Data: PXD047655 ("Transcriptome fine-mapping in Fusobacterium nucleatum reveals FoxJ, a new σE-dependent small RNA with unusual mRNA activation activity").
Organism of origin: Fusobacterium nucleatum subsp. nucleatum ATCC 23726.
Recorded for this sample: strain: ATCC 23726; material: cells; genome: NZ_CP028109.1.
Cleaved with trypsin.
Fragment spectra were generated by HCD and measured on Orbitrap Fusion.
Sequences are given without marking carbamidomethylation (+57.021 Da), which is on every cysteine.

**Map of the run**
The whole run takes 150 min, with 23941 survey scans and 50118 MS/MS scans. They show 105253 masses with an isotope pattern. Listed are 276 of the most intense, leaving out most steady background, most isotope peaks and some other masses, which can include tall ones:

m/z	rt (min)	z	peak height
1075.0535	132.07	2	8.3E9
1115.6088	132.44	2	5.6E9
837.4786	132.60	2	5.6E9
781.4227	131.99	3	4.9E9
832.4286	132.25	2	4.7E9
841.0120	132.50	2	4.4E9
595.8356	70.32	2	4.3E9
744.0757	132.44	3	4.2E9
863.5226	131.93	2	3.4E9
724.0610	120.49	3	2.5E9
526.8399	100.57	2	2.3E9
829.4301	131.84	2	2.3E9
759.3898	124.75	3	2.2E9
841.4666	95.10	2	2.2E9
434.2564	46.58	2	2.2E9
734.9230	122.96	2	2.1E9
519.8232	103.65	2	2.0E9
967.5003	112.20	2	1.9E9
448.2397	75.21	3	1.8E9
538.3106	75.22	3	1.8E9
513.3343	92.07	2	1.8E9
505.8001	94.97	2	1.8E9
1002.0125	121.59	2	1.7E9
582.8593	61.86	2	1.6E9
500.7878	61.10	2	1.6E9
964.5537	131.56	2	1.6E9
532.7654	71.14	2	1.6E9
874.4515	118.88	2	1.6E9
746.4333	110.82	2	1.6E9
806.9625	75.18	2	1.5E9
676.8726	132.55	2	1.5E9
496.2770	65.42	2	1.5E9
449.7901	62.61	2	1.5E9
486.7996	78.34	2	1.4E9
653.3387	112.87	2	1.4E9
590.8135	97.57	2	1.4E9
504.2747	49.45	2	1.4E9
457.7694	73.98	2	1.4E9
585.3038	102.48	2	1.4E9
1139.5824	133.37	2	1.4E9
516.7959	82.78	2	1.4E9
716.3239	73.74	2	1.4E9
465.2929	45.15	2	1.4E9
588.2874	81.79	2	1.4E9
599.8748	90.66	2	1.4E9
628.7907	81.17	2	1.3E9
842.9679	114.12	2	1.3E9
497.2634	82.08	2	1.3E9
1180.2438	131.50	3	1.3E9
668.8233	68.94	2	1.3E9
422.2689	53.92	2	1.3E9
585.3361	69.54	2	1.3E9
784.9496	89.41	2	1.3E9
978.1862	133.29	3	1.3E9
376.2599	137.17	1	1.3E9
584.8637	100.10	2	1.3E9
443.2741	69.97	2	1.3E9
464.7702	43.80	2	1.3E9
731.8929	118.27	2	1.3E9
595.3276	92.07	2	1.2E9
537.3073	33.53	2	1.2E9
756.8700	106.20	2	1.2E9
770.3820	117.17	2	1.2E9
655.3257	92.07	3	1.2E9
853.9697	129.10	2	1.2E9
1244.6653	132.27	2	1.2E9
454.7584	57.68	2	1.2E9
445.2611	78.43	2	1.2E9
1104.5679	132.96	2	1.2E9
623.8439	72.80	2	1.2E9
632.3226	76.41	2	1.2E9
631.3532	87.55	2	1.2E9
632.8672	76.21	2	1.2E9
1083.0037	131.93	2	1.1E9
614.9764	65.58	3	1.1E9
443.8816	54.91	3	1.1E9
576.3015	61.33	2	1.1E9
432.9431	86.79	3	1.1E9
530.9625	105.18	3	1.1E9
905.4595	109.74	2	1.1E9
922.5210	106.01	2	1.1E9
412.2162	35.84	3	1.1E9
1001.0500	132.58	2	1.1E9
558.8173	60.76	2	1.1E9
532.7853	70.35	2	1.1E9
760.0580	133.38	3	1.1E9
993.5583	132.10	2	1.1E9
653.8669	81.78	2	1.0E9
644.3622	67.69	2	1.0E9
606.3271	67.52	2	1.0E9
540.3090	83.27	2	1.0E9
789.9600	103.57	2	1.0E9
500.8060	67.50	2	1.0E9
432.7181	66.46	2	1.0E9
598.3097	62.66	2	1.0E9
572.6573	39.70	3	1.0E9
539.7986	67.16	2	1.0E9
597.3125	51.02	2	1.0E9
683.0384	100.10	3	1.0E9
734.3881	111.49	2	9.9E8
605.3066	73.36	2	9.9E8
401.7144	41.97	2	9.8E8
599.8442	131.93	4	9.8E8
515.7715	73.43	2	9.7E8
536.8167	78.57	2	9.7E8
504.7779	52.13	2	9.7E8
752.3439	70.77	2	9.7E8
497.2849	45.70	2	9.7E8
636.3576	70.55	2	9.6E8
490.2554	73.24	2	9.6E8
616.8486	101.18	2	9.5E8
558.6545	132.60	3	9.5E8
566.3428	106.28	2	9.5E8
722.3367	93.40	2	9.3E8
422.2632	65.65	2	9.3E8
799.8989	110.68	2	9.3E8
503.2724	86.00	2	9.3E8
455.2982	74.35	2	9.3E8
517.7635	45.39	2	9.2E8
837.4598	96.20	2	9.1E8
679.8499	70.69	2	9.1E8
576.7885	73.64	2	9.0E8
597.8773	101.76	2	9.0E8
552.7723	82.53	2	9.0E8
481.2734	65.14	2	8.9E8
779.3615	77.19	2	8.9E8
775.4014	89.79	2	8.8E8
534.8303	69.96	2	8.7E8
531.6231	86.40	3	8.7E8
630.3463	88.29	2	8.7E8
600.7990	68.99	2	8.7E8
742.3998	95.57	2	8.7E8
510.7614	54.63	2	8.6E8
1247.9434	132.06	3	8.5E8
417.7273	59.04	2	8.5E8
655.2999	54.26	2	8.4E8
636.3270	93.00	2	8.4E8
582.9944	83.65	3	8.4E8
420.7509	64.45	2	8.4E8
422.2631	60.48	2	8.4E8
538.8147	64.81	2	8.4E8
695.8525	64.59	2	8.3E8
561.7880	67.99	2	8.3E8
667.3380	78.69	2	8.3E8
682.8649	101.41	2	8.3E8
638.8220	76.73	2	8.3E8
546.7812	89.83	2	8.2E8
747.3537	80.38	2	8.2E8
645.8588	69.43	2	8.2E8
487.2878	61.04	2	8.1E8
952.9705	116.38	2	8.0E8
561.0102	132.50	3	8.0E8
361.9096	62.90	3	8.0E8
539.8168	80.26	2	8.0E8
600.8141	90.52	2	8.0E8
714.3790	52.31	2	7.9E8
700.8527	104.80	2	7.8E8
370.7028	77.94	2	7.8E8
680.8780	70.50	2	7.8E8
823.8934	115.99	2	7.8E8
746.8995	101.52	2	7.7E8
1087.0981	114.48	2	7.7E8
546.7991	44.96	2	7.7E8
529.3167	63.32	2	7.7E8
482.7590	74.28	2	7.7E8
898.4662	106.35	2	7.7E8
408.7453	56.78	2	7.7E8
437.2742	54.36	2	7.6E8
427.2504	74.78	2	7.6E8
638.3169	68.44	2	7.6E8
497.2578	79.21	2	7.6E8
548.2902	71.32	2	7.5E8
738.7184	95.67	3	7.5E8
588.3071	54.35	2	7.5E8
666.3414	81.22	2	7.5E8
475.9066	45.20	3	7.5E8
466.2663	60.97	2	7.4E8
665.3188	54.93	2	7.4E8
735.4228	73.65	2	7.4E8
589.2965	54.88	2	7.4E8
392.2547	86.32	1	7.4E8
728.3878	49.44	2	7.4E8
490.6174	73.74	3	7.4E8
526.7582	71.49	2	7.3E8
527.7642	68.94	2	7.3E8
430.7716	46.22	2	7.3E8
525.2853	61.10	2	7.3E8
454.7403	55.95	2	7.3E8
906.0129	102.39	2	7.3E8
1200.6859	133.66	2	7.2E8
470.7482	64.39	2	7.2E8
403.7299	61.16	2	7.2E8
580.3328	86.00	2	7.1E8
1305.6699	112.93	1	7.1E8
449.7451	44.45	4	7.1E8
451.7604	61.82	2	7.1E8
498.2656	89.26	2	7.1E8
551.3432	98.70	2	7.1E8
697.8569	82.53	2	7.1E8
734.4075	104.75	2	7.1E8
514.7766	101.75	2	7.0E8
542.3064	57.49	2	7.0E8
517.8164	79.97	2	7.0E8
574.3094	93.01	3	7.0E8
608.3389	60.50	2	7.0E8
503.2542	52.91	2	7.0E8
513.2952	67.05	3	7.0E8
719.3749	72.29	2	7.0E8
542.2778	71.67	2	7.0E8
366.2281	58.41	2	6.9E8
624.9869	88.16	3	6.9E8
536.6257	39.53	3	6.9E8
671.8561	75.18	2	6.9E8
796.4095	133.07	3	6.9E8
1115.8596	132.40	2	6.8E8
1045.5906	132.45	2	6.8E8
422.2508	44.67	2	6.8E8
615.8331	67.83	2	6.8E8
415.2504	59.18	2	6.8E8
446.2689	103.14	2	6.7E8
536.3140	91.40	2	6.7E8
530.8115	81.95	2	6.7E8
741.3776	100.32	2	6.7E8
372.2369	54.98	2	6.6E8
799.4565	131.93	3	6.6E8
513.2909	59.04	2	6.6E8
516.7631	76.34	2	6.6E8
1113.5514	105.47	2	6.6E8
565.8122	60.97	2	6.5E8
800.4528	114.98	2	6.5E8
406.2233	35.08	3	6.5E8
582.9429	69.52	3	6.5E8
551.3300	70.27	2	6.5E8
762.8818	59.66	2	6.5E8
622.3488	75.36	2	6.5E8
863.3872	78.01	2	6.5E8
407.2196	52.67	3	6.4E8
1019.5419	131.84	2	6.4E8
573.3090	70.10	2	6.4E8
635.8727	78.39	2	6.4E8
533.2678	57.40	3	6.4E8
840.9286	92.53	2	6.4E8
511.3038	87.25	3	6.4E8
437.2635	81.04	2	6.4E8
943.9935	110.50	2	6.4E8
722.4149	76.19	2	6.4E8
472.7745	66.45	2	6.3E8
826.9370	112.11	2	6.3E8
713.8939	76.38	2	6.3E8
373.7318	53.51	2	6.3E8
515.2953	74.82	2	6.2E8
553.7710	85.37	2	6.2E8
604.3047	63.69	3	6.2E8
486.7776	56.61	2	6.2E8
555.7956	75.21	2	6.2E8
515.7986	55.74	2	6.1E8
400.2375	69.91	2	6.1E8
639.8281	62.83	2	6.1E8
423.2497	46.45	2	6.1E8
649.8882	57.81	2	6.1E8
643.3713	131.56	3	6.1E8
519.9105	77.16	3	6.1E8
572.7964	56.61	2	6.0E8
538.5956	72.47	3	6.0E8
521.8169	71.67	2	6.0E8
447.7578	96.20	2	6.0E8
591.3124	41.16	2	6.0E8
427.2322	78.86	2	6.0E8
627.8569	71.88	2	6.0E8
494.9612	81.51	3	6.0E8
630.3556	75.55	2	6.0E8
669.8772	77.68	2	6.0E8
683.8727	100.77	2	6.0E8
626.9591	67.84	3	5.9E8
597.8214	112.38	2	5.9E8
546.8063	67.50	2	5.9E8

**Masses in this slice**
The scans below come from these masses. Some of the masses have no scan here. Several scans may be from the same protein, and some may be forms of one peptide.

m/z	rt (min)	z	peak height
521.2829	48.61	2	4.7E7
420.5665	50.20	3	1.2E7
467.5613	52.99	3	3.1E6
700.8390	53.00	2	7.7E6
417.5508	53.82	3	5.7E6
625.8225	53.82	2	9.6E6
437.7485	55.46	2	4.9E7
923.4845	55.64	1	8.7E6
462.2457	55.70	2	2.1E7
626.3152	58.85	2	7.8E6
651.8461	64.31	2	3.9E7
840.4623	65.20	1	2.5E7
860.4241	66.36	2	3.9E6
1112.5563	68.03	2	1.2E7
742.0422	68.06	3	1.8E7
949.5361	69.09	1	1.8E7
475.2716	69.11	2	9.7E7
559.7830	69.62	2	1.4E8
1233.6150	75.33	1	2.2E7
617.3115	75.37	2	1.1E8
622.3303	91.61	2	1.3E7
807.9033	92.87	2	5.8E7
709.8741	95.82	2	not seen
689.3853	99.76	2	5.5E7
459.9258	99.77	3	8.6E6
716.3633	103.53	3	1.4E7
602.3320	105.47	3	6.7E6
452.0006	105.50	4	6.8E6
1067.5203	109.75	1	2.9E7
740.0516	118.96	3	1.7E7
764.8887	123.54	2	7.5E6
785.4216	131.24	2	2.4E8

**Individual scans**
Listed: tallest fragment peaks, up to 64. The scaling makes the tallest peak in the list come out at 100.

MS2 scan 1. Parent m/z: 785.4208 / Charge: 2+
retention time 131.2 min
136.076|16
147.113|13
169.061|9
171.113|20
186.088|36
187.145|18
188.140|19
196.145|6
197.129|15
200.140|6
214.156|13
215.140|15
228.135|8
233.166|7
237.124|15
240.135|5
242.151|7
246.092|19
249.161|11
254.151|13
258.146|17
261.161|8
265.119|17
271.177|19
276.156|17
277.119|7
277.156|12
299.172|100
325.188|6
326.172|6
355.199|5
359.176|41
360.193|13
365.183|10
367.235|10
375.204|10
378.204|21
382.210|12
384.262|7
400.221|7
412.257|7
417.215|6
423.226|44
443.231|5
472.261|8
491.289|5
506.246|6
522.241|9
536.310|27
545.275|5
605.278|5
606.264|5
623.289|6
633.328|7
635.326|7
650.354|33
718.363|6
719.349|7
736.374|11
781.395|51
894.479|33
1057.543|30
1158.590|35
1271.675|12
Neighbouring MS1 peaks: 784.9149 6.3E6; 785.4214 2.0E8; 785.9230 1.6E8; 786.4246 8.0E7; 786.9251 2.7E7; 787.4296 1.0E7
Likeliest peptide: IGQLTYIMNLFEK
Confidence: secure
Fragment assignments: 136.076 = immonium Y | 147.113 = y1 | 171.113 = b2 | 186.088 = internal-GQ | 187.145 = internal-LT-CO | 197.129 = internal-LT-H2O | 200.140 = internal-NL-CO | 214.156 = internal-QL-CO | 215.140 = internal-LT | 228.135 = internal-NL | 233.166 = internal-LF-CO | 237.124 = internal-TY-CO | 242.151 = internal-QL | 246.092 = internal-MN | 249.161 = internal-YI-CO | 258.146 = y2-H2O | 261.161 = internal-LF | 265.119 = internal-TY | 271.177 = a3 | 276.156 = y2 | 277.119 = internal-FE | 277.156 = internal-YI | 299.172 = b3 | 359.176 = internal-IMN | 360.193 = internal-LTY-H2O | 375.204 = internal-NLF | 378.204 = internal-LTY | 384.262 = a4 | 400.221 = internal-GQLT | 412.257 = b4 | 423.226 = y3 | 472.261 = internal-IMNL | 491.289 = internal-LTYI | 506.246 = internal-MNLF | 522.241 = internal-YIMN | 536.310 = y4 | 633.328 = y5-NH3 | 650.354 = y5 | 781.395 = y6 | 894.479 = y7 | 1057.543 = y8 | 1158.590 = y9 | 1271.675 = y10

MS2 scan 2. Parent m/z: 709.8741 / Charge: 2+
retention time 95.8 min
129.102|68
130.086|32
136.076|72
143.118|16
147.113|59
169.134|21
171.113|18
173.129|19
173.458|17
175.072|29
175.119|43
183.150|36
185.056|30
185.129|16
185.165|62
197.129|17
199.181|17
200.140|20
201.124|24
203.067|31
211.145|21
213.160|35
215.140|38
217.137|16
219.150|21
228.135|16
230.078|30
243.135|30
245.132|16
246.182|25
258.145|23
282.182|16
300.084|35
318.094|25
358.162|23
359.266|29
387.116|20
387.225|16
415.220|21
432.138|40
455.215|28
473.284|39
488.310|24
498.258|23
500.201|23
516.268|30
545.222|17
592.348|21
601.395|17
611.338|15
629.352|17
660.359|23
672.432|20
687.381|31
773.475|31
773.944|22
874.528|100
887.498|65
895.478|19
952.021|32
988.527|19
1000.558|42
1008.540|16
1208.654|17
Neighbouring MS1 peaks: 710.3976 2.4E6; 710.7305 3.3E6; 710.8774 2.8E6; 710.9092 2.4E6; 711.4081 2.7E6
Likeliest peptide: DSDNITTALEIVK
Confidence: secure
Fragment assignments: 129.102 = y1-H2O | 130.086 = y1-NH3 | 147.113 = y1 | 175.072 = a2 | 185.056 = b2-H2O | 203.067 = b2 | 246.182 = y2 | 300.084 = b3-H2O | 318.094 = b3 | 359.266 = y3 | 387.225 = internal-ITTA | 415.220 = internal-TALE | 432.138 = b4 | 488.310 = y4 | 545.222 = b5 | 601.395 = y5 | 672.432 = y6 | 773.475 = y7 | 874.528 = y8

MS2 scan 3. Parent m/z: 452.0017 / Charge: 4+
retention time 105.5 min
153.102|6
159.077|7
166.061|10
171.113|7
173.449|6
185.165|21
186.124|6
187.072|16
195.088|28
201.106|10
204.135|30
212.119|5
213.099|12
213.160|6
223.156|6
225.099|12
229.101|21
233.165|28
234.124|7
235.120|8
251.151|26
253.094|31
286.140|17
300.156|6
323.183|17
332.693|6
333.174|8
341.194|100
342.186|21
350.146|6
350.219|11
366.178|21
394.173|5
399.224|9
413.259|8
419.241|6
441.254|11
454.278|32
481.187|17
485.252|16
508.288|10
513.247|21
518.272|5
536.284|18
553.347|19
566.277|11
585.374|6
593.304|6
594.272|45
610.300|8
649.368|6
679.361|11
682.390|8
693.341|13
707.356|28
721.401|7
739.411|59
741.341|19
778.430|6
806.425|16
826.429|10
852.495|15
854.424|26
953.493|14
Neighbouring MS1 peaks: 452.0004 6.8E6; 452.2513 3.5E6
Likeliest peptide: FLDHPMLVIGEVIHGK
Confidence: secure
Fragment assignments: 186.124 = y2-H2O | 204.135 = y2 | 233.165 = a2 | 286.140 = internal-GEV | 300.156 = internal-IGE | 323.183 = y3-H2O | 332.693 = y6-H2O++ | 341.194 = y3 | 342.186 = internal-PML | 350.146 = internal-DHP | 350.219 = internal-VIH | 366.178 = internal-LDH | 399.224 = internal-VIGE | 441.254 = internal-PMLV | 454.278 = y4 | 481.187 = internal-DHPM | 485.252 = a4 | 513.247 = b4 | 553.347 = y5 | 610.300 = b5 | 682.390 = y6 | 721.401 = y7-H2O | 739.411 = y7 | 741.341 = b6 | 826.429 = a7 | 852.495 = y8 | 854.424 = b7 | 953.493 = b8

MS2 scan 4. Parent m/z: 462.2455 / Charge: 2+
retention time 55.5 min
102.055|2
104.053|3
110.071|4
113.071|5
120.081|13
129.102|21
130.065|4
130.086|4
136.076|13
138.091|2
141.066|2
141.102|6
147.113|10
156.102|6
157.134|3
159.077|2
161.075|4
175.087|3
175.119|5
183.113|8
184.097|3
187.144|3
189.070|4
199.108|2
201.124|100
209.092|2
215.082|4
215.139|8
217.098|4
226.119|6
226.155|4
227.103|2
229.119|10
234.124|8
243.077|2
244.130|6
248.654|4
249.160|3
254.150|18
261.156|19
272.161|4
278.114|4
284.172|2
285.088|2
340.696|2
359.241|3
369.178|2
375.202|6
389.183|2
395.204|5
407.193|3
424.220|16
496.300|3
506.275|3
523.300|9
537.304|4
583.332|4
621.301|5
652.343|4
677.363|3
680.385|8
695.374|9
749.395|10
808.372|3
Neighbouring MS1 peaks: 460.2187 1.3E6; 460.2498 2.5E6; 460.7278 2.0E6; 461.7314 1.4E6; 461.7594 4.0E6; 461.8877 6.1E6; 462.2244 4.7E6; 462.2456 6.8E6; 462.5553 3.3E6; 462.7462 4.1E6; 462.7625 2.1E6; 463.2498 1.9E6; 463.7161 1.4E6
Likeliest peptide: DLGTIYNK
Confidence: secure
Fragment assignments: 129.102 = y1-H2O | 130.086 = y1-NH3 | 136.076 = immonium Y | 141.066 = internal-GT-H2O | 147.113 = y1 | 159.077 = internal-GT | 187.144 = internal-TI-CO | 201.124 = a2 | 215.139 = internal-TI | 229.119 = b2 | 244.130 = y2-NH3 | 254.150 = internal-LGT-H2O | 261.156 = y2 | 272.161 = internal-LGT | 278.114 = internal-YN | 369.178 = b4-H2O | 407.193 = y3-NH3 | 424.220 = y3 | 537.304 = y4 | 677.363 = y6-H2O | 695.374 = y6

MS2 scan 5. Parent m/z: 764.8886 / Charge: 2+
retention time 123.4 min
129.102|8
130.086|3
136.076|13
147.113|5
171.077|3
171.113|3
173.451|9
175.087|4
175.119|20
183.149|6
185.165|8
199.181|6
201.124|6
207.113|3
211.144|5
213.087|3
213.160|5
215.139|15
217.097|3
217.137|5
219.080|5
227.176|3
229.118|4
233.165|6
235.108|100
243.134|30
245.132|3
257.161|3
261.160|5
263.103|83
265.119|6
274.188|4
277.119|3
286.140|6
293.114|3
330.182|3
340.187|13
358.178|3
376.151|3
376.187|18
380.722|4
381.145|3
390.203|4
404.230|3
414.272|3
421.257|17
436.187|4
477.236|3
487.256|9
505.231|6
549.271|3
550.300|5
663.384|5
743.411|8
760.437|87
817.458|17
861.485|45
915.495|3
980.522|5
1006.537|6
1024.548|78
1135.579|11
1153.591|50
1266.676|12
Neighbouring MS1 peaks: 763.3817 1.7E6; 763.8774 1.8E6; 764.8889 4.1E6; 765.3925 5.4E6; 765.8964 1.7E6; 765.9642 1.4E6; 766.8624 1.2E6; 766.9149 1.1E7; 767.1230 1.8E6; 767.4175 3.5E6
Likeliest peptide: DFLEYTPLEFVR
Confidence: secure
Fragment assignments: 136.076 = immonium Y | 175.119 = y1 | 183.149 = internal-PL-CO | 211.144 = internal-PL | 215.139 = internal-LE-CO | 233.165 = internal-FL-CO | 235.108 = a2 | 243.134 = internal-LE | 257.161 = y2-NH3 | 261.160 = internal-FL | 263.103 = b2 | 265.119 = internal-YT | 274.188 = y2 | 277.119 = internal-EF | 293.114 = internal-EY | 340.187 = internal-PLE | 358.178 = b3-H2O | 376.187 = b3 | 380.722 = y6++ | 390.203 = internal-FLE | 404.230 = y3-NH3 | 421.257 = y3 | 477.236 = a4 | 487.256 = internal-PLEF | 505.231 = b4 | 550.300 = y4 | 663.384 = y5 | 743.411 = y6-NH3 | 760.437 = y6 | 861.485 = y7 | 1006.537 = y8-H2O | 1024.548 = y8 | 1135.579 = y9-H2O | 1153.591 = y9 | 1266.676 = y10

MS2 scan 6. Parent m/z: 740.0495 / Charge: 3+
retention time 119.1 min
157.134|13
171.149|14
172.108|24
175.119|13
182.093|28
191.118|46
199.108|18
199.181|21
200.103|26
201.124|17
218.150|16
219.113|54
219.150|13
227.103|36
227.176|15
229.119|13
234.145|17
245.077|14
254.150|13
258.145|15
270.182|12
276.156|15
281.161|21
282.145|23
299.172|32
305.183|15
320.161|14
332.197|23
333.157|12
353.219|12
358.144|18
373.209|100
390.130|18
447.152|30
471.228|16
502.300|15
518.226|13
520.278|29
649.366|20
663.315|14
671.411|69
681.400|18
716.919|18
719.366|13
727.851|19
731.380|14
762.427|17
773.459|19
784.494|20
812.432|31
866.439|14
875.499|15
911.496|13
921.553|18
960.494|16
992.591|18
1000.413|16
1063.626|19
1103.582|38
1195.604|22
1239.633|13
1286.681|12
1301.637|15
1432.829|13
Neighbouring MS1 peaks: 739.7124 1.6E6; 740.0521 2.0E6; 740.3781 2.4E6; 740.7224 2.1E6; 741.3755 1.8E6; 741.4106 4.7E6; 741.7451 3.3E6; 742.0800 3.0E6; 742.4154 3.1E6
Likeliest peptide: QAVVFTFANHPMEILFPEK
Confidence: probable
Fragment assignments: 172.108 = a2 | 182.093 = b2-H2O | 200.103 = b2 | 258.145 = y2-H2O | 270.182 = internal-AVV | 276.156 = y2 | 281.161 = b3-H2O | 282.145 = b3-NH3 | 299.172 = b3 | 320.161 = internal-TFA | 333.157 = internal-FAN | 358.144 = internal-PME | 373.209 = y3 | 471.228 = internal-PMEI | 520.278 = y4 | 727.851 = b13-H2O++ | 731.380 = internal-PMEILF | 960.494 = y16++ | 1103.582 = y9

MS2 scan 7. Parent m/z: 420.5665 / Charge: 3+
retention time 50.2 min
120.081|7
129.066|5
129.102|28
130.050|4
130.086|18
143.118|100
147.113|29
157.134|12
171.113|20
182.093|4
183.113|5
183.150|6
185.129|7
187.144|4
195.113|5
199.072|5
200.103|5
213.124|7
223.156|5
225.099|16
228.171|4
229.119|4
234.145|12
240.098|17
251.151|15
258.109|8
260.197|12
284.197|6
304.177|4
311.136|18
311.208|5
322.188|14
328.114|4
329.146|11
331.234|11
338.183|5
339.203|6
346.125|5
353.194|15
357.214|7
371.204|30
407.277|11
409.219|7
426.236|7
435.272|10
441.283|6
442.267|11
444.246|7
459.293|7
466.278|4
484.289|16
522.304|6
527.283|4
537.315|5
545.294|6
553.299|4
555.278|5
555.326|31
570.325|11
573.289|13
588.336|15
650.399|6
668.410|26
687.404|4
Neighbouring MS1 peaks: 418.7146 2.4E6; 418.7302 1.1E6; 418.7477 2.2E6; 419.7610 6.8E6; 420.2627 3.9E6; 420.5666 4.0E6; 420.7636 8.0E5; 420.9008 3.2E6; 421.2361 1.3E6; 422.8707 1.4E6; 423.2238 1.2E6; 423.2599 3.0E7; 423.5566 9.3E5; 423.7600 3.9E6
Likeliest peptide: KVESEVEQAIK
Confidence: secure
Fragment assignments: 129.102 = y1-H2O | 130.086 = y1-NH3 | 147.113 = y1 | 228.171 = b2 | 260.197 = y2 | 311.136 = internal-EQA-H2O | 328.114 = internal-ESE-H2O | 329.146 = internal-EQA | 331.234 = y3 | 339.203 = b3-H2O | 346.125 = internal-ESE | 357.214 = b3 | 426.236 = b4-H2O | 441.283 = y4-H2O | 442.267 = y4-NH3 | 444.246 = b4 | 459.293 = y4 | 545.294 = a5 | 555.278 = b5-H2O | 570.325 = y5-H2O | 573.289 = b5 | 588.336 = y5 | 687.404 = y6

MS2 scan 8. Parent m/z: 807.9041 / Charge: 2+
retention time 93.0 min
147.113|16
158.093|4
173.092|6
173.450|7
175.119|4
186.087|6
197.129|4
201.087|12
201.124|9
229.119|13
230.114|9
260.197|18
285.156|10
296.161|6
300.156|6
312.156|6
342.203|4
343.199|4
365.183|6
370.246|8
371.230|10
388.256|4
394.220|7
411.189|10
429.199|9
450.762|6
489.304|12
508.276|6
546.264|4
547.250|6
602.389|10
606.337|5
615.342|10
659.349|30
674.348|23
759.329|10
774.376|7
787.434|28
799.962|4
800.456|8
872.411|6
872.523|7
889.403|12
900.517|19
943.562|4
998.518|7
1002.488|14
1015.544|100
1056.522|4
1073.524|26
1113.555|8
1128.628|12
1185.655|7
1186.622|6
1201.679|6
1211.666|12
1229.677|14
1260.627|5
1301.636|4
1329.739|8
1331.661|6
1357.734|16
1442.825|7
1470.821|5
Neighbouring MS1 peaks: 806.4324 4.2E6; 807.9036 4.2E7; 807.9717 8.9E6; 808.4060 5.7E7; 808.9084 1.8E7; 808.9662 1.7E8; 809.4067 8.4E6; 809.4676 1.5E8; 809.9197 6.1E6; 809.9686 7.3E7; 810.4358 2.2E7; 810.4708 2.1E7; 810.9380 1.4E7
Likeliest peptide: EALDIAIDDIRNQE
Confidence: secure
Fragment assignments: 173.092 = a2 | 201.087 = b2 | 296.161 = b3-H2O | 300.156 = internal-ALD | 342.203 = internal-LDI | 411.189 = b4-H2O | 429.199 = b4 | 546.264 = y4 | 659.349 = y5 | 774.376 = y6 | 889.403 = y7 | 1002.488 = y8 | 1073.524 = y9 | 1301.636 = y11
Probable second peptide in the scan: NAVAFGALLPDQEDR (2+), giving 175.119 = y1 | 186.087 = b2 | 285.156 = b3 | 547.250 = y4 | 759.329 = y6 | 872.411 = y7 | 1113.555 = y10 | 1260.627 = y11 | 1331.661 = y12

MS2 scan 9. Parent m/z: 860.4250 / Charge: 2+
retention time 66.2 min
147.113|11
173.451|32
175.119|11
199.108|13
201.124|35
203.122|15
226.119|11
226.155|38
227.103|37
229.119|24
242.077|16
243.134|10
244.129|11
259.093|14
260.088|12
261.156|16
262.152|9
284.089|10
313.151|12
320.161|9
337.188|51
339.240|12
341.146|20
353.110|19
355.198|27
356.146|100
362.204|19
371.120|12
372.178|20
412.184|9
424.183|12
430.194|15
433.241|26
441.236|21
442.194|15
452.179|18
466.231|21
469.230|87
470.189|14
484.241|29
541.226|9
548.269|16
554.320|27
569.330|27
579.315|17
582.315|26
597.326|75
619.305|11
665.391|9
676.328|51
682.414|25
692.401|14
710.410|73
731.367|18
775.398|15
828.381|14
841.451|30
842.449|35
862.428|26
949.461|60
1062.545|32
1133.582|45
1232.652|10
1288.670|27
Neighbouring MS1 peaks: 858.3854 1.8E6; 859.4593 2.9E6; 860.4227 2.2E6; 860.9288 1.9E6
Likeliest peptide: no reliable match

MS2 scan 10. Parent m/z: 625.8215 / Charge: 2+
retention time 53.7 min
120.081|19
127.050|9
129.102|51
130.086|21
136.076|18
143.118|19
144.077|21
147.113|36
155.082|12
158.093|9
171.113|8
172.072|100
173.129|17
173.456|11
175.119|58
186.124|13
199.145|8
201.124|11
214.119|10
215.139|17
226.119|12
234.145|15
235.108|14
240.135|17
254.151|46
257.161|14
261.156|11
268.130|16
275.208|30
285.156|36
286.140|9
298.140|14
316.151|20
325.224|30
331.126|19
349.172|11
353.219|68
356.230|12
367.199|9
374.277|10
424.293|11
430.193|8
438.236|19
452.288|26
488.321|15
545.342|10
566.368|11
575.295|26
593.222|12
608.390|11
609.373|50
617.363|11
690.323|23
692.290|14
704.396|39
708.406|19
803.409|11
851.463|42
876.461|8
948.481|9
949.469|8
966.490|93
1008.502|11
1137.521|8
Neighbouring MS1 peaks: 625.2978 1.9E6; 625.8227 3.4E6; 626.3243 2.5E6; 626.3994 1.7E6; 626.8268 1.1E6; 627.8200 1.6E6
Likeliest peptide: NGIDFSENVKK
Confidence: secure
Fragment assignments: 120.081 = immonium F | 129.102 = y1-H2O | 130.086 = y1-NH3 | 144.077 = a2 | 147.113 = y1 | 172.072 = b2 | 257.161 = a3 | 268.130 = b3-NH3 | 275.208 = y2 | 285.156 = b3 | 286.140 = internal-GID | 331.126 = internal-SEN | 374.277 = y3 | 430.193 = internal-SENV | 488.321 = y4 | 617.363 = y5 | 704.396 = y6 | 851.463 = y7 | 948.481 = y8-H2O | 949.469 = y8-NH3 | 966.490 = y8
Probable second peptide in the scan: ISDMLNHAGYK (2+), giving 201.124 = b2 | 316.151 = b3 | 367.199 = y3 | 438.236 = y4 | 575.295 = y5

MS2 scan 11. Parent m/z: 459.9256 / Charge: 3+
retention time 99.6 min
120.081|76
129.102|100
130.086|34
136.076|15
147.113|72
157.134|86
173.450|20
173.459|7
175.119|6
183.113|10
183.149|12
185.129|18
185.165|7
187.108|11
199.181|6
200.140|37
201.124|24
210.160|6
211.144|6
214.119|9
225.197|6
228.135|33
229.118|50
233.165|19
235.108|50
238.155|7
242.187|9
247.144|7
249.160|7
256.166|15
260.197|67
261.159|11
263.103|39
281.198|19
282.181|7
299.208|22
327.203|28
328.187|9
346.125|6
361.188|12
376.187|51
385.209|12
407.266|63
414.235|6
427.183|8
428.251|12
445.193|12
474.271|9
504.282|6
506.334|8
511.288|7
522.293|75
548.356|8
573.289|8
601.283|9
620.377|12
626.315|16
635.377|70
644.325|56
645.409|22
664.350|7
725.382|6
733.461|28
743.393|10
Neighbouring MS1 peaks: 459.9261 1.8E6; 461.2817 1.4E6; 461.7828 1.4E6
Likeliest peptide: AKVETDVLDFLK
Confidence: secure
Fragment assignments: 120.081 = immonium F | 129.102 = y1-H2O | 130.086 = y1-NH3 | 147.113 = y1 | 183.113 = b2-NH3 | 200.140 = b2 | 201.124 = internal-VE-CO | 229.118 = internal-VE | 233.165 = internal-FL-CO | 235.108 = internal-DF-CO | 242.187 = y2-H2O | 260.197 = y2 | 261.159 = internal-FL | 263.103 = internal-DF | 281.198 = b3-H2O | 282.181 = b3-NH3 | 299.208 = b3 | 328.187 = internal-DVL | 346.125 = internal-ETD | 376.187 = internal-LDF | 407.266 = y3 | 428.251 = b4 | 445.193 = internal-VETD | 504.282 = y4-H2O | 511.288 = b5-H2O | 522.293 = y4 | 626.315 = b6-H2O | 635.377 = y5 | 644.325 = b6 | 725.382 = b7-H2O | 743.393 = b7

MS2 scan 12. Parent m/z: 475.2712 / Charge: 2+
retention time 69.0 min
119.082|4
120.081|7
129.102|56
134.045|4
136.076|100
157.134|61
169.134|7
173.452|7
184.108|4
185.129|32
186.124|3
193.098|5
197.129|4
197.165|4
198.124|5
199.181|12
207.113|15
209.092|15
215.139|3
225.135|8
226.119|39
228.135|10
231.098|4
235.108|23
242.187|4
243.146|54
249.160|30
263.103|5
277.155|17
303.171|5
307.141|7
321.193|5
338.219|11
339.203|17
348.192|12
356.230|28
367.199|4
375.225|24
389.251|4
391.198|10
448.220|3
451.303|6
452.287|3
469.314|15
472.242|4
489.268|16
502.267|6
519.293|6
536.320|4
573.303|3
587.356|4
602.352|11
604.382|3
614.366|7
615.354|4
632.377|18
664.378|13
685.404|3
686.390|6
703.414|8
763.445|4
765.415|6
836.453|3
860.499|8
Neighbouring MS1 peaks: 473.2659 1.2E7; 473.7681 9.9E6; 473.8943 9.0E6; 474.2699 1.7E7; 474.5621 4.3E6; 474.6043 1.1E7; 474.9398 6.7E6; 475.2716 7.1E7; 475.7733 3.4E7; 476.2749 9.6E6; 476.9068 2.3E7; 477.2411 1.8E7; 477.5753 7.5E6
Likeliest peptide: IAYLNKLD
Confidence: secure
Fragment assignments: 134.045 = y1 | 136.076 = immonium Y | 157.134 = a2 | 185.129 = b2 | 348.192 = b3 | 356.230 = internal-LNK | 375.225 = y3 | 391.198 = internal-YLN | 469.314 = internal-LNKL | 472.242 = y4-NH3 | 489.268 = y4 | 519.293 = internal-YLNK | 602.352 = y5 | 685.404 = b6-H2O | 686.390 = b6-NH3 | 703.414 = b6 | 765.415 = y6 | 836.453 = y7
Probable second peptide in the scan: IIGGGYPVGAFGGKK (3+), giving 389.251 = y4 | 536.320 = y5 | 664.378 = y7 | 763.445 = y8 | 860.499 = y9

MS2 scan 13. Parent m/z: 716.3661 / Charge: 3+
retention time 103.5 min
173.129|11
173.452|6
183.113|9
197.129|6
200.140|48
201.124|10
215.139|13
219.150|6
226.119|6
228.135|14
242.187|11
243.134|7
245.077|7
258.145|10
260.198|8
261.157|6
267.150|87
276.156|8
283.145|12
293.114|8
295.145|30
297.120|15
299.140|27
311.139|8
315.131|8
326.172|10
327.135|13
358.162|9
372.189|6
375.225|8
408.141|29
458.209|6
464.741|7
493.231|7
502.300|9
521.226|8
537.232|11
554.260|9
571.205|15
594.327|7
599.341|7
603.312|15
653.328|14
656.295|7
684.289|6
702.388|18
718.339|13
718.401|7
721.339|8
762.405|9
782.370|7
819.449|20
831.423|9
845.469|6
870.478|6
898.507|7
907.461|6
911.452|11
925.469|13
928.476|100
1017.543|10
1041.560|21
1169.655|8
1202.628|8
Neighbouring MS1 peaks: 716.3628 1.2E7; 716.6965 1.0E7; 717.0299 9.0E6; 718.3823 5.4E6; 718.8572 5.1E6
Likeliest peptide: FFYYEDLKIPLDNNVEK
Confidence: probable
Fragment assignments: 258.145 = y2-H2O | 267.150 = a2 | 276.156 = y2 | 295.145 = b2 | 326.172 = internal-PLD | 358.162 = internal-EDL | 375.225 = y3 | 408.141 = internal-YED | 458.209 = b3 | 464.741 = y8++ | 521.226 = internal-YEDL | 554.260 = internal-PLDNN | 571.205 = internal-YYED | 603.312 = y5 | 653.328 = internal-PLDNNV | 718.339 = y6 | 831.423 = y7 | 911.452 = y8-NH3 | 928.476 = y8 | 1041.560 = y9 | 1169.655 = y10

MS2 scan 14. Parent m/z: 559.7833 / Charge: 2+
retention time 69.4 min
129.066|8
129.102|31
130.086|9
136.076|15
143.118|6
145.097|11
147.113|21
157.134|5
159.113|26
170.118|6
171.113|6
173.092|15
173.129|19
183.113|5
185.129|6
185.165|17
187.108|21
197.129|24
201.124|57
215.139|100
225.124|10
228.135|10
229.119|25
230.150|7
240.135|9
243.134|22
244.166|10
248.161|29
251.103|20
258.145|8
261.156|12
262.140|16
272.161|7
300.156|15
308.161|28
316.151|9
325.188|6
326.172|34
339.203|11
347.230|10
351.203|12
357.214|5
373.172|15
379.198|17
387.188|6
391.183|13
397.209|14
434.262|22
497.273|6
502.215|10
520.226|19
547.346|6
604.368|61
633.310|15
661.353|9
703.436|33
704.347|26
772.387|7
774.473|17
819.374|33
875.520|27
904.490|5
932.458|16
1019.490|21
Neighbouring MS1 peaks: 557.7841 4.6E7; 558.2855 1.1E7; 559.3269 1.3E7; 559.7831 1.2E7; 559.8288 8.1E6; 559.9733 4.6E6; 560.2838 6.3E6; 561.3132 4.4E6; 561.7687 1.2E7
Likeliest peptide: VSLDALEEDK
Confidence: secure
Fragment assignments: 129.102 = y1-H2O | 130.086 = y1-NH3 | 147.113 = y1 | 159.113 = a2 | 187.108 = b2 | 262.140 = y2 | 300.156 = internal-LDA | 316.151 = internal-SLD | 373.172 = y3-H2O | 387.188 = internal-SLDA | 391.183 = y3 | 397.209 = b4-H2O | 502.215 = y4-H2O | 520.226 = y4 | 633.310 = y5 | 704.347 = y6 | 819.374 = y7 | 932.458 = y8 | 1019.490 = y9

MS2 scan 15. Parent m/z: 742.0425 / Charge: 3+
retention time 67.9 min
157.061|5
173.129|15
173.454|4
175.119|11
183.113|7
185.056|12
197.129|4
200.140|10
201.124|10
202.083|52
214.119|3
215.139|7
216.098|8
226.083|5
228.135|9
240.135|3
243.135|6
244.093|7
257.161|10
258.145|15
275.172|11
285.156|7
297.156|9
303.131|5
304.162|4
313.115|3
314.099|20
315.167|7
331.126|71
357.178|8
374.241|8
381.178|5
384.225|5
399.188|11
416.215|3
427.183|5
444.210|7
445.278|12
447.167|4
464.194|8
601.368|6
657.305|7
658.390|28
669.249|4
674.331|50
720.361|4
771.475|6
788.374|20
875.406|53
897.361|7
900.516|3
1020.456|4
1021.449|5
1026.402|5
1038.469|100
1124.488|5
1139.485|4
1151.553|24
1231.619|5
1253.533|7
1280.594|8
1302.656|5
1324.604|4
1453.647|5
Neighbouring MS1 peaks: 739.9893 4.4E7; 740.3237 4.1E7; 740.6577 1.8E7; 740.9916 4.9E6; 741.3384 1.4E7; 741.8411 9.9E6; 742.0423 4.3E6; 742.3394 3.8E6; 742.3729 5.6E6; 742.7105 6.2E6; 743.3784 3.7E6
Likeliest peptide: VTNIEVEHADTDEIGGVAVQK
Confidence: secure
Fragment assignments: 173.129 = a2 | 183.113 = b2-H2O | 201.124 = b2 | 214.119 = internal-GGV | 228.135 = internal-IGG | 257.161 = y2-H2O | 258.145 = y2-NH3 | 275.172 = y2 | 285.156 = internal-GGVA | 297.156 = b3-H2O | 315.167 = b3 | 357.178 = internal-NIE | 374.241 = y3 | 445.278 = y4 | 601.368 = y6 | 658.390 = y7 | 720.361 = y14++ | 771.475 = y8 | 900.516 = y9 | 1231.619 = y12 | 1302.656 = y13 | 1324.604 = b12 | 1453.647 = b13
Probable second peptide in the scan: SNEIYSNPLCER (2+), giving 175.119 = y1 | 202.083 = b2 | 304.162 = y2 | 331.126 = b3 | 444.210 = b4 | 464.194 = y3 | 674.331 = y5 | 788.374 = y6 | 875.406 = y7 | 1038.469 = y8 | 1151.553 = y9 | 1280.594 = y10

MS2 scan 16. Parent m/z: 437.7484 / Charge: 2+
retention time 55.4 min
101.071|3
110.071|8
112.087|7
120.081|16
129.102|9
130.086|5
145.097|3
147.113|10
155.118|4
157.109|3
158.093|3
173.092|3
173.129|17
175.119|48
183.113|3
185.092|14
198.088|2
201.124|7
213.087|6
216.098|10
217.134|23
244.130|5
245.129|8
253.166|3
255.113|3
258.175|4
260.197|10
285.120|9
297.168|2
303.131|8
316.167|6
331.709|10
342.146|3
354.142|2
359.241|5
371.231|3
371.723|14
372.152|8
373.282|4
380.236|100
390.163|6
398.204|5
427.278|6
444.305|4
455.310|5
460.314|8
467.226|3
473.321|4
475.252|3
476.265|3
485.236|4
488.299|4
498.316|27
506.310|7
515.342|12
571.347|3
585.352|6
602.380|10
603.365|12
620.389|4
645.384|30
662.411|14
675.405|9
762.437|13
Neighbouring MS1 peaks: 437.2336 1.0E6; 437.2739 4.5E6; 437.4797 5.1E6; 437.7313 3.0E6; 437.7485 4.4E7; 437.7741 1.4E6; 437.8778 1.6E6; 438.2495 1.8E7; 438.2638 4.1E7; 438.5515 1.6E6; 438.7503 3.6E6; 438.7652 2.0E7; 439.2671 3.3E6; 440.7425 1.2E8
Likeliest peptide: DPFALRR
Confidence: secure
Fragment assignments: 112.087 = immonium R-NH3 | 120.081 = immonium F | 157.109 = y1-H2O | 158.093 = y1-NH3 | 175.119 = y1 | 185.092 = a2 | 213.087 = b2 | 217.134 = internal-PF-CO | 245.129 = internal-PF | 258.175 = y4++ | 316.167 = internal-PFA | 331.709 = y5++ | 342.146 = b3-H2O | 371.723 = y6-NH3++ | 380.236 = y6++ | 427.278 = y3-NH3 | 444.305 = y3 | 488.299 = internal-FALR | 498.316 = y4-NH3 | 515.342 = y4 | 585.352 = internal-PFALR | 645.384 = y5-NH3 | 662.411 = y5
Probable second peptide in the scan: LSSQSLLK (2+), giving 147.113 = y1 | 201.124 = b2 | 260.197 = y2 | 373.282 = y3 | 460.314 = y4 | 675.405 = y6 | 762.437 = y7

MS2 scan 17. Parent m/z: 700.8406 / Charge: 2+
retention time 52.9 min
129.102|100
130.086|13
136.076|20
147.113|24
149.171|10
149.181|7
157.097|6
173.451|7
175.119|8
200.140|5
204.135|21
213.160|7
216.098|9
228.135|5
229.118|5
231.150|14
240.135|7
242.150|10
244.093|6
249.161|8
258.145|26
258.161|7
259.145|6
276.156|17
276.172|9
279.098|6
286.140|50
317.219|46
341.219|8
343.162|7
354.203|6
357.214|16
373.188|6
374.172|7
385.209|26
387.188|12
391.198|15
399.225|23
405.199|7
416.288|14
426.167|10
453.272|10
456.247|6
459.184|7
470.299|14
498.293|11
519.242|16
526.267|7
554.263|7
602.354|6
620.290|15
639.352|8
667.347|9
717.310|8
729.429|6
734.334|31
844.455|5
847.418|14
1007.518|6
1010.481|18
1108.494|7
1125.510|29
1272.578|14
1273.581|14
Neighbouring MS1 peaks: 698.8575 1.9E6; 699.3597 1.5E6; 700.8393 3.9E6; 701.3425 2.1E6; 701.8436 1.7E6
Likeliest peptide: KFDYINTNEEK
Confidence: secure
Fragment assignments: 129.102 = y1-H2O | 130.086 = y1-NH3 | 136.076 = immonium Y | 147.113 = y1 | 258.145 = y2-H2O | 258.161 = b2-H2O | 259.145 = b2-NH3 | 276.156 = y2 | 276.172 = b2 | 373.188 = b3-H2O | 374.172 = b3-NH3 | 387.188 = y3-H2O | 391.198 = b3 | 405.199 = y3 | 426.167 = internal-FDY | 459.184 = internal-NTNE | 519.242 = y4 | 526.267 = a4 | 554.263 = b4 | 620.290 = y5 | 639.352 = a5 | 667.347 = b5 | 717.310 = y6-NH3 | 734.334 = y6 | 847.418 = y7 | 1010.481 = y8 | 1108.494 = b9-NH3 | 1272.578 = y10 | 1273.581 = y10 isotope

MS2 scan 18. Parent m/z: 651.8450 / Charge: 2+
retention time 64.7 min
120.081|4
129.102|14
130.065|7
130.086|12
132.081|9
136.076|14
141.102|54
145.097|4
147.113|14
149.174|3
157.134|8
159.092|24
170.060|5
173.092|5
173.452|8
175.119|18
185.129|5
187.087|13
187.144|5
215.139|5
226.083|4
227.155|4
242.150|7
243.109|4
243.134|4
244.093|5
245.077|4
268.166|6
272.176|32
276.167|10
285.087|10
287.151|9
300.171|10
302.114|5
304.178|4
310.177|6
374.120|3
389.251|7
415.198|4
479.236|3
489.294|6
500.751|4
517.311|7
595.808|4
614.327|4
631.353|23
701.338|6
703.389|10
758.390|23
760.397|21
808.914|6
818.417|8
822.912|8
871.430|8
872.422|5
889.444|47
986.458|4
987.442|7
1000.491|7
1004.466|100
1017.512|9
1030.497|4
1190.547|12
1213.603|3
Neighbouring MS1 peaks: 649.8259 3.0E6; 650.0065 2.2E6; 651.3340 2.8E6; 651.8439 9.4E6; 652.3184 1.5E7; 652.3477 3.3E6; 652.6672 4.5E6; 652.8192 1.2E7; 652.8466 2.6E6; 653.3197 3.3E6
Likeliest peptide: ATIQADVDRWK
Confidence: secure
Fragment assignments: 129.102 = y1-H2O | 130.086 = y1-NH3 | 145.097 = a2 | 147.113 = y1 | 159.092 = immonium W | 173.092 = b2 | 268.166 = b3-H2O | 489.294 = y3 | 500.751 = y8-NH3++ | 703.389 = y5 | 818.417 = y6 | 872.422 = y7-NH3 | 1000.491 = y8-NH3 | 1017.512 = y8
Probable second peptide in the scan: LWDEENQITR (2+), giving 175.119 = y1 | 276.167 = y2 | 300.171 = b2 | 389.251 = y3 | 415.198 = b3 | 517.311 = y4 | 631.353 = y5 | 760.397 = y6 | 889.444 = y7 | 1004.466 = y8 | 1190.547 = y9

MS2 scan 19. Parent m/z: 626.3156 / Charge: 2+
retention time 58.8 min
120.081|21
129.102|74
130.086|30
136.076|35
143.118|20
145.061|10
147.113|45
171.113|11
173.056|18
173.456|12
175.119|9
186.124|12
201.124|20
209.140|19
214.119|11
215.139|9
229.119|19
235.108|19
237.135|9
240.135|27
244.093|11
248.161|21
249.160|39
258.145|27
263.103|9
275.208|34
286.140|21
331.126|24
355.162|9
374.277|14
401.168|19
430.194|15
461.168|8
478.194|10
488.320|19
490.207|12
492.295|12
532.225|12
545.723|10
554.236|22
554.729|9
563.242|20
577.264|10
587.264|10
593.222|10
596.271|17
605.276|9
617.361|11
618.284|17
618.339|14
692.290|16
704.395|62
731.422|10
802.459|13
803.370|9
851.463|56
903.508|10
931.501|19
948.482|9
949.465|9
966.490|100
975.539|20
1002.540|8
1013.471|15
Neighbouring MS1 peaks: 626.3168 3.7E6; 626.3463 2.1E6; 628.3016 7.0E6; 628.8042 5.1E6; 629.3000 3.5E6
Against scan 10, this peptide measures about 0.99 Da heavier. The peaks in common include that scan's y1, y2, y3, y4, y5, y6, y7 and y8. Shifted by that mass: that scan's b2 to 173.056, b3 to 286.140.
Likeliest peptide: N(+0.98)GIDFSENVKK
Confidence: secure
Fragment assignments: 120.081 = immonium F | 129.102 = y1-H2O | 130.086 = y1-NH3 | 145.061 = a2 | 147.113 = y1 | 173.056 = b2 | 258.145 = a3 | 275.208 = y2 | 286.140 = b3 | 331.126 = internal-SEN | 374.277 = y3 | 401.168 = b4 | 430.194 = internal-SENV | 478.194 = internal-FSEN | 488.320 = y4 | 617.361 = y5 | 704.395 = y6 | 851.463 = y7 | 948.482 = y8-H2O | 949.465 = y8-NH3 | 966.490 = y8

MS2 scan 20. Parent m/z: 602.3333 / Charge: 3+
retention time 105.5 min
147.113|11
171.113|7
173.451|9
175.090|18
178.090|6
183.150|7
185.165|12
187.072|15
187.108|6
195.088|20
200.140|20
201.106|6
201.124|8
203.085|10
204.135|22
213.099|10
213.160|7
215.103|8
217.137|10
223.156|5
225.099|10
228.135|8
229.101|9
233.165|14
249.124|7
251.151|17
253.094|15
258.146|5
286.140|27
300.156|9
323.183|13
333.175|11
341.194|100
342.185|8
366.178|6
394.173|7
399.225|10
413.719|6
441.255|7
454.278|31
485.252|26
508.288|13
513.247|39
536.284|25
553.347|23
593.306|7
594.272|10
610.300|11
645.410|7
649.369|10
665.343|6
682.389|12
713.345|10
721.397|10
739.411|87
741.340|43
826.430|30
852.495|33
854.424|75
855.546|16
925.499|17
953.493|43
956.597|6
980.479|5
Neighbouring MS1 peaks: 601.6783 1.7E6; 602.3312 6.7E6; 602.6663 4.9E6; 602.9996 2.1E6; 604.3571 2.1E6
The same neutral mass as scan 3, at another charge and at about the same time. The peaks in common include that scan's b8, y2, y3, y4, y5, y6, y7 and y8.
Likeliest peptide: FLDHPMLVIGEVIHGK
Confidence: secure
Fragment assignments: 147.113 = y1 | 171.113 = internal-IG | 185.165 = internal-LV-CO | 187.072 = internal-GE | 187.108 = y2-NH3 | 195.088 = internal-HG | 201.106 = internal-PM-CO | 204.135 = y2 | 213.160 = internal-LV | 223.156 = internal-IH-CO | 225.099 = internal-DH-CO | 229.101 = internal-PM | 233.165 = a2 | 251.151 = internal-IH | 253.094 = internal-DH | 286.140 = internal-GEV | 300.156 = internal-IGE | 323.183 = y3-H2O | 341.194 = y3 | 342.185 = internal-PML | 366.178 = internal-LDH | 399.225 = internal-VIGE | 441.255 = internal-PMLV | 454.278 = y4 | 485.252 = a4 | 513.247 = b4 | 553.347 = y5 | 610.300 = b5 | 682.389 = y6 | 713.345 = a6 | 721.397 = y7-H2O | 739.411 = y7 | 741.340 = b6 | 826.430 = a7 | 852.495 = y8 | 854.424 = b7 | 925.499 = a8 | 953.493 = b8

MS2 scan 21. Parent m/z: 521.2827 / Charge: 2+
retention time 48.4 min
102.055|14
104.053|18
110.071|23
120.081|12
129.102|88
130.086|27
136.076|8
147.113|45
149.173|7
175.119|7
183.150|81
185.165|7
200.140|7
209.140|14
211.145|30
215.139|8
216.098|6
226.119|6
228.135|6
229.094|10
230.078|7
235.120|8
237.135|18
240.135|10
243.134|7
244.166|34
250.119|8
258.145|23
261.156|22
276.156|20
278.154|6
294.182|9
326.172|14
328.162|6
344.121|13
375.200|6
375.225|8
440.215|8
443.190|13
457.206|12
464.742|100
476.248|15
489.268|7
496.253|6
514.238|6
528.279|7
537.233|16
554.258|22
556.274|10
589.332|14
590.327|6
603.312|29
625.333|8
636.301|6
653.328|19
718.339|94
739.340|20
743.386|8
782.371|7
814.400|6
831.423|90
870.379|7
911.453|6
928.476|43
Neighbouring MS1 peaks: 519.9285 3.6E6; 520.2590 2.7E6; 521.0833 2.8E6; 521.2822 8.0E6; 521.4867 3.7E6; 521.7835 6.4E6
Against scan 13, the neutral mass is about 1105.53 Da lighter. The peaks in common include that scan's y2, y3, y5, y6, y7, y8 and y8++.
Likeliest peptide: IPLDNNVEK
Confidence: secure
Fragment assignments: 102.055 = immonium E | 129.102 = y1-H2O | 130.086 = y1-NH3 | 147.113 = y1 | 183.150 = a2 | 211.145 = b2 | 229.094 = internal-NN | 230.078 = internal-DN | 258.145 = y2-H2O | 276.156 = y2 | 326.172 = internal-PLD | 328.162 = internal-NNV | 344.121 = internal-DNN | 375.225 = y3 | 440.215 = internal-PLDN | 443.190 = internal-DNNV | 457.206 = internal-LDNN | 464.742 = y8++ | 489.268 = y4 | 554.258 = internal-PLDNN | 603.312 = y5 | 653.328 = internal-PLDNNV | 718.339 = y6 | 814.400 = y7-NH3 | 831.423 = y7 | 911.453 = y8-NH3 | 928.476 = y8

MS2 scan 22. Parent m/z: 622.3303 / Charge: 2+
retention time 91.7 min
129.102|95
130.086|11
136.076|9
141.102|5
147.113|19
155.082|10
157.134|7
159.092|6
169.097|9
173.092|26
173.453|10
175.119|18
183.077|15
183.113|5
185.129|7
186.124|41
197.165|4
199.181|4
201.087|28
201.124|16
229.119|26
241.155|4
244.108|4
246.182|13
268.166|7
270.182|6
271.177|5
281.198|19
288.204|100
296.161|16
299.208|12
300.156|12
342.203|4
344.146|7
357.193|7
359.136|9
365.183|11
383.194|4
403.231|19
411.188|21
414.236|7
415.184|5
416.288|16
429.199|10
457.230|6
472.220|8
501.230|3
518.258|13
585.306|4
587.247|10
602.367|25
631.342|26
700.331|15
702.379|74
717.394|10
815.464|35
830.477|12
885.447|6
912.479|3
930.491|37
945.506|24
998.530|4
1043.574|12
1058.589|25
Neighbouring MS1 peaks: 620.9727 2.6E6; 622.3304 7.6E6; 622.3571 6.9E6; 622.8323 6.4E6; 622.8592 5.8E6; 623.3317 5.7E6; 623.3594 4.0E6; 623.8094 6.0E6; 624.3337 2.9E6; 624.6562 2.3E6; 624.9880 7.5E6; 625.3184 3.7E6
Relative to scan 8, this peptide measures about 371.15 Da lighter. Shared peaks include scan 8's b2 and b4. Moved by the same mass: scan 8's y4 to 175.119 (y1 here), y5 to 288.204 (y2 here), y6 to 403.231 (y3 here), y7 to 518.258 (y4 here), y8 to 631.342 (y5 here).
Likeliest peptide: EALDIAIDDIR
Confidence: secure
Fragment assignments: 157.134 = internal-AL-CO | 173.092 = a2 | 175.119 = y1 | 183.077 = b2-H2O | 185.129 = internal-AL | 201.087 = b2 | 201.124 = internal-LD-CO | 229.119 = internal-LD | 271.177 = y2-NH3 | 288.204 = y2 | 296.161 = b3-H2O | 300.156 = internal-ALD | 342.203 = internal-LDI | 344.146 = internal-IDD | 403.231 = y3 | 411.188 = b4-H2O | 415.184 = internal-AIDD | 429.199 = b4 | 457.230 = internal-IDDI | 501.230 = y4-NH3 | 518.258 = y4 | 631.342 = y5 | 702.379 = y6 | 815.464 = y7 | 912.479 = y8-H2O | 930.491 = y8 | 1043.574 = y9
Probable second peptide in the scan: GKLDLDWGLVK (2+), giving 147.113 = y1 | 186.124 = b2 | 246.182 = y2 | 299.208 = b3 | 414.236 = b4 | 416.288 = y4 | 602.367 = y5 | 717.394 = y6 | 830.477 = y7 | 885.447 = b8 | 945.506 = y8 | 998.530 = b9 | 1058.589 = y9

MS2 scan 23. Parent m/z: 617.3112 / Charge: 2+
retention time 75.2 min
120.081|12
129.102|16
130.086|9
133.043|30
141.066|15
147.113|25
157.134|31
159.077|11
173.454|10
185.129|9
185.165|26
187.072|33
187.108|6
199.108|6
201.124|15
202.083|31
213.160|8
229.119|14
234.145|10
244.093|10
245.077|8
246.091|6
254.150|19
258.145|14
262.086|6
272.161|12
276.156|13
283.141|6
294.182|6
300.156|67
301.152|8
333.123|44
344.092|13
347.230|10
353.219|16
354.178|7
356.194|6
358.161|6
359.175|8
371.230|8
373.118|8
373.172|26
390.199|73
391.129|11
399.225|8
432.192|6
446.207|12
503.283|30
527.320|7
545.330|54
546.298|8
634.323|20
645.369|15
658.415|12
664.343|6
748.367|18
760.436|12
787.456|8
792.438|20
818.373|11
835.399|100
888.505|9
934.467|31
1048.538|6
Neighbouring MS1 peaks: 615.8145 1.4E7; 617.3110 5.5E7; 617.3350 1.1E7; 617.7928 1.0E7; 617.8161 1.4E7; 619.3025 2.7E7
Likeliest peptide: ADLVSNMINEK
Confidence: secure
Fragment assignments: 129.102 = y1-H2O | 130.086 = y1-NH3 | 147.113 = y1 | 159.077 = a2 | 185.165 = internal-LV-CO | 187.072 = b2 | 187.108 = internal-VS | 201.124 = internal-DL-CO | 202.083 = internal-SN | 213.160 = internal-LV | 229.119 = internal-DL | 244.093 = internal-NE | 246.091 = internal-NM | 258.145 = y2-H2O | 272.161 = a3 | 276.156 = y2 | 283.141 = internal-VSN-H2O | 300.156 = b3 | 301.152 = internal-VSN | 333.123 = internal-SNM | 359.175 = internal-NMI | 371.230 = a4 | 373.172 = y3-NH3 | 390.199 = y3 | 399.225 = b4 | 432.192 = internal-VSNM | 446.207 = internal-SNMI | 503.283 = y4 | 634.323 = y5 | 748.367 = y6 | 818.373 = y7-NH3 | 835.399 = y7 | 934.467 = y8

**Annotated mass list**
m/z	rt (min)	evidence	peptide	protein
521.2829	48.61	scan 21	IPLDNNVEK	glyS
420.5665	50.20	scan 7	KVESEVEQAIK	glyS
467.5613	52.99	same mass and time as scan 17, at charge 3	KFDYINTNEEK	ribF
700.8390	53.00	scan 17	KFDYINTNEEK	ribF
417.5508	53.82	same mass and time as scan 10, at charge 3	NGIDFSENVKK	glyS
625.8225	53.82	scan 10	NGIDFSENVKK	glyS
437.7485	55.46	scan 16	DPFALRR	glyS
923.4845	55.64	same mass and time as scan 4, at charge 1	DLGTIYNK	glyS
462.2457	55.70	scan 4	DLGTIYNK	glyS
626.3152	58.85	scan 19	N(+0.98)GIDFSENVKK	glyS
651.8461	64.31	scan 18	ATIQADVDRWK	ribF
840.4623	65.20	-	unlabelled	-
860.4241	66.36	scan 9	unlabelled	-
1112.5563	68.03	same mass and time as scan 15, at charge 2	VTNIEVEHADTDEIGGVAVQK	FMN-binding domain protein (D5RAR4)
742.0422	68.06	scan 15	VTNIEVEHADTDEIGGVAVQK	FMN-binding domain protein (D5RAR4)
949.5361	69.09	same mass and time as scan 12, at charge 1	IAYLNKLD	glyS
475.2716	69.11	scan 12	IAYLNKLD	glyS
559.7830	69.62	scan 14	VSLDALEEDK	glyS
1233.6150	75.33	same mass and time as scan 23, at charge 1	ADLVSNMINEK	glyS
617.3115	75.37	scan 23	ADLVSNMINEK	glyS
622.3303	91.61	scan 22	EALDIAIDDIR	FMN-binding domain protein (D5RAR4)
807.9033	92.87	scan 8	EALDIAIDDIRNQE	FMN-binding domain protein (D5RAR4)
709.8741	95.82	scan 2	DSDNITTALEIVK	glyS
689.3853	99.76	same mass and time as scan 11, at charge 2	AKVETDVLDFLK	glyS
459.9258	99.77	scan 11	AKVETDVLDFLK	glyS
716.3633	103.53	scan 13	FFYYEDLKIPLDNNVEK	glyS
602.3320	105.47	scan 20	FLDHPMLVIGEVIHGK	ribF
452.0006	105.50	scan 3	FLDHPMLVIGEVIHGK	ribF
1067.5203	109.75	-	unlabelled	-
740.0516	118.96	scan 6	QAVVFTFANHPMEILFPEK	ribF
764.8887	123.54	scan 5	DFLEYTPLEFVR	ribF
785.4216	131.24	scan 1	IGQLTYIMNLFEK	glyS

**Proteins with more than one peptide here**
- Scans 1, 2, 4, 7, 10, 11, 12, 13, 14, 16, 19, 21 and 23: 12 peptides of Glycine--tRNA ligase beta subunit (glyS, Q8RH44). These scans cover residues 299-309, 324-340, 349-356, 389-399, 472-478, 502-511, 518-529, 553-565, 617-627 and 666-686 of its 686 residues.
- Scans 3, 5, 6, 17, 18 and 20: 5 peptides of Riboflavin biosynthesis protein (ribF, D5RBN4). These scans cover residues 48-77, 97-108, 182-197 and 293-303 of its 319 residues.
- Scans 8, 15 and 22: 3 peptides of FMN-binding domain protein (HMPREF0397_0299, D5RAR4). These scans cover residues 64-84 and 113-126 of its 126 residues.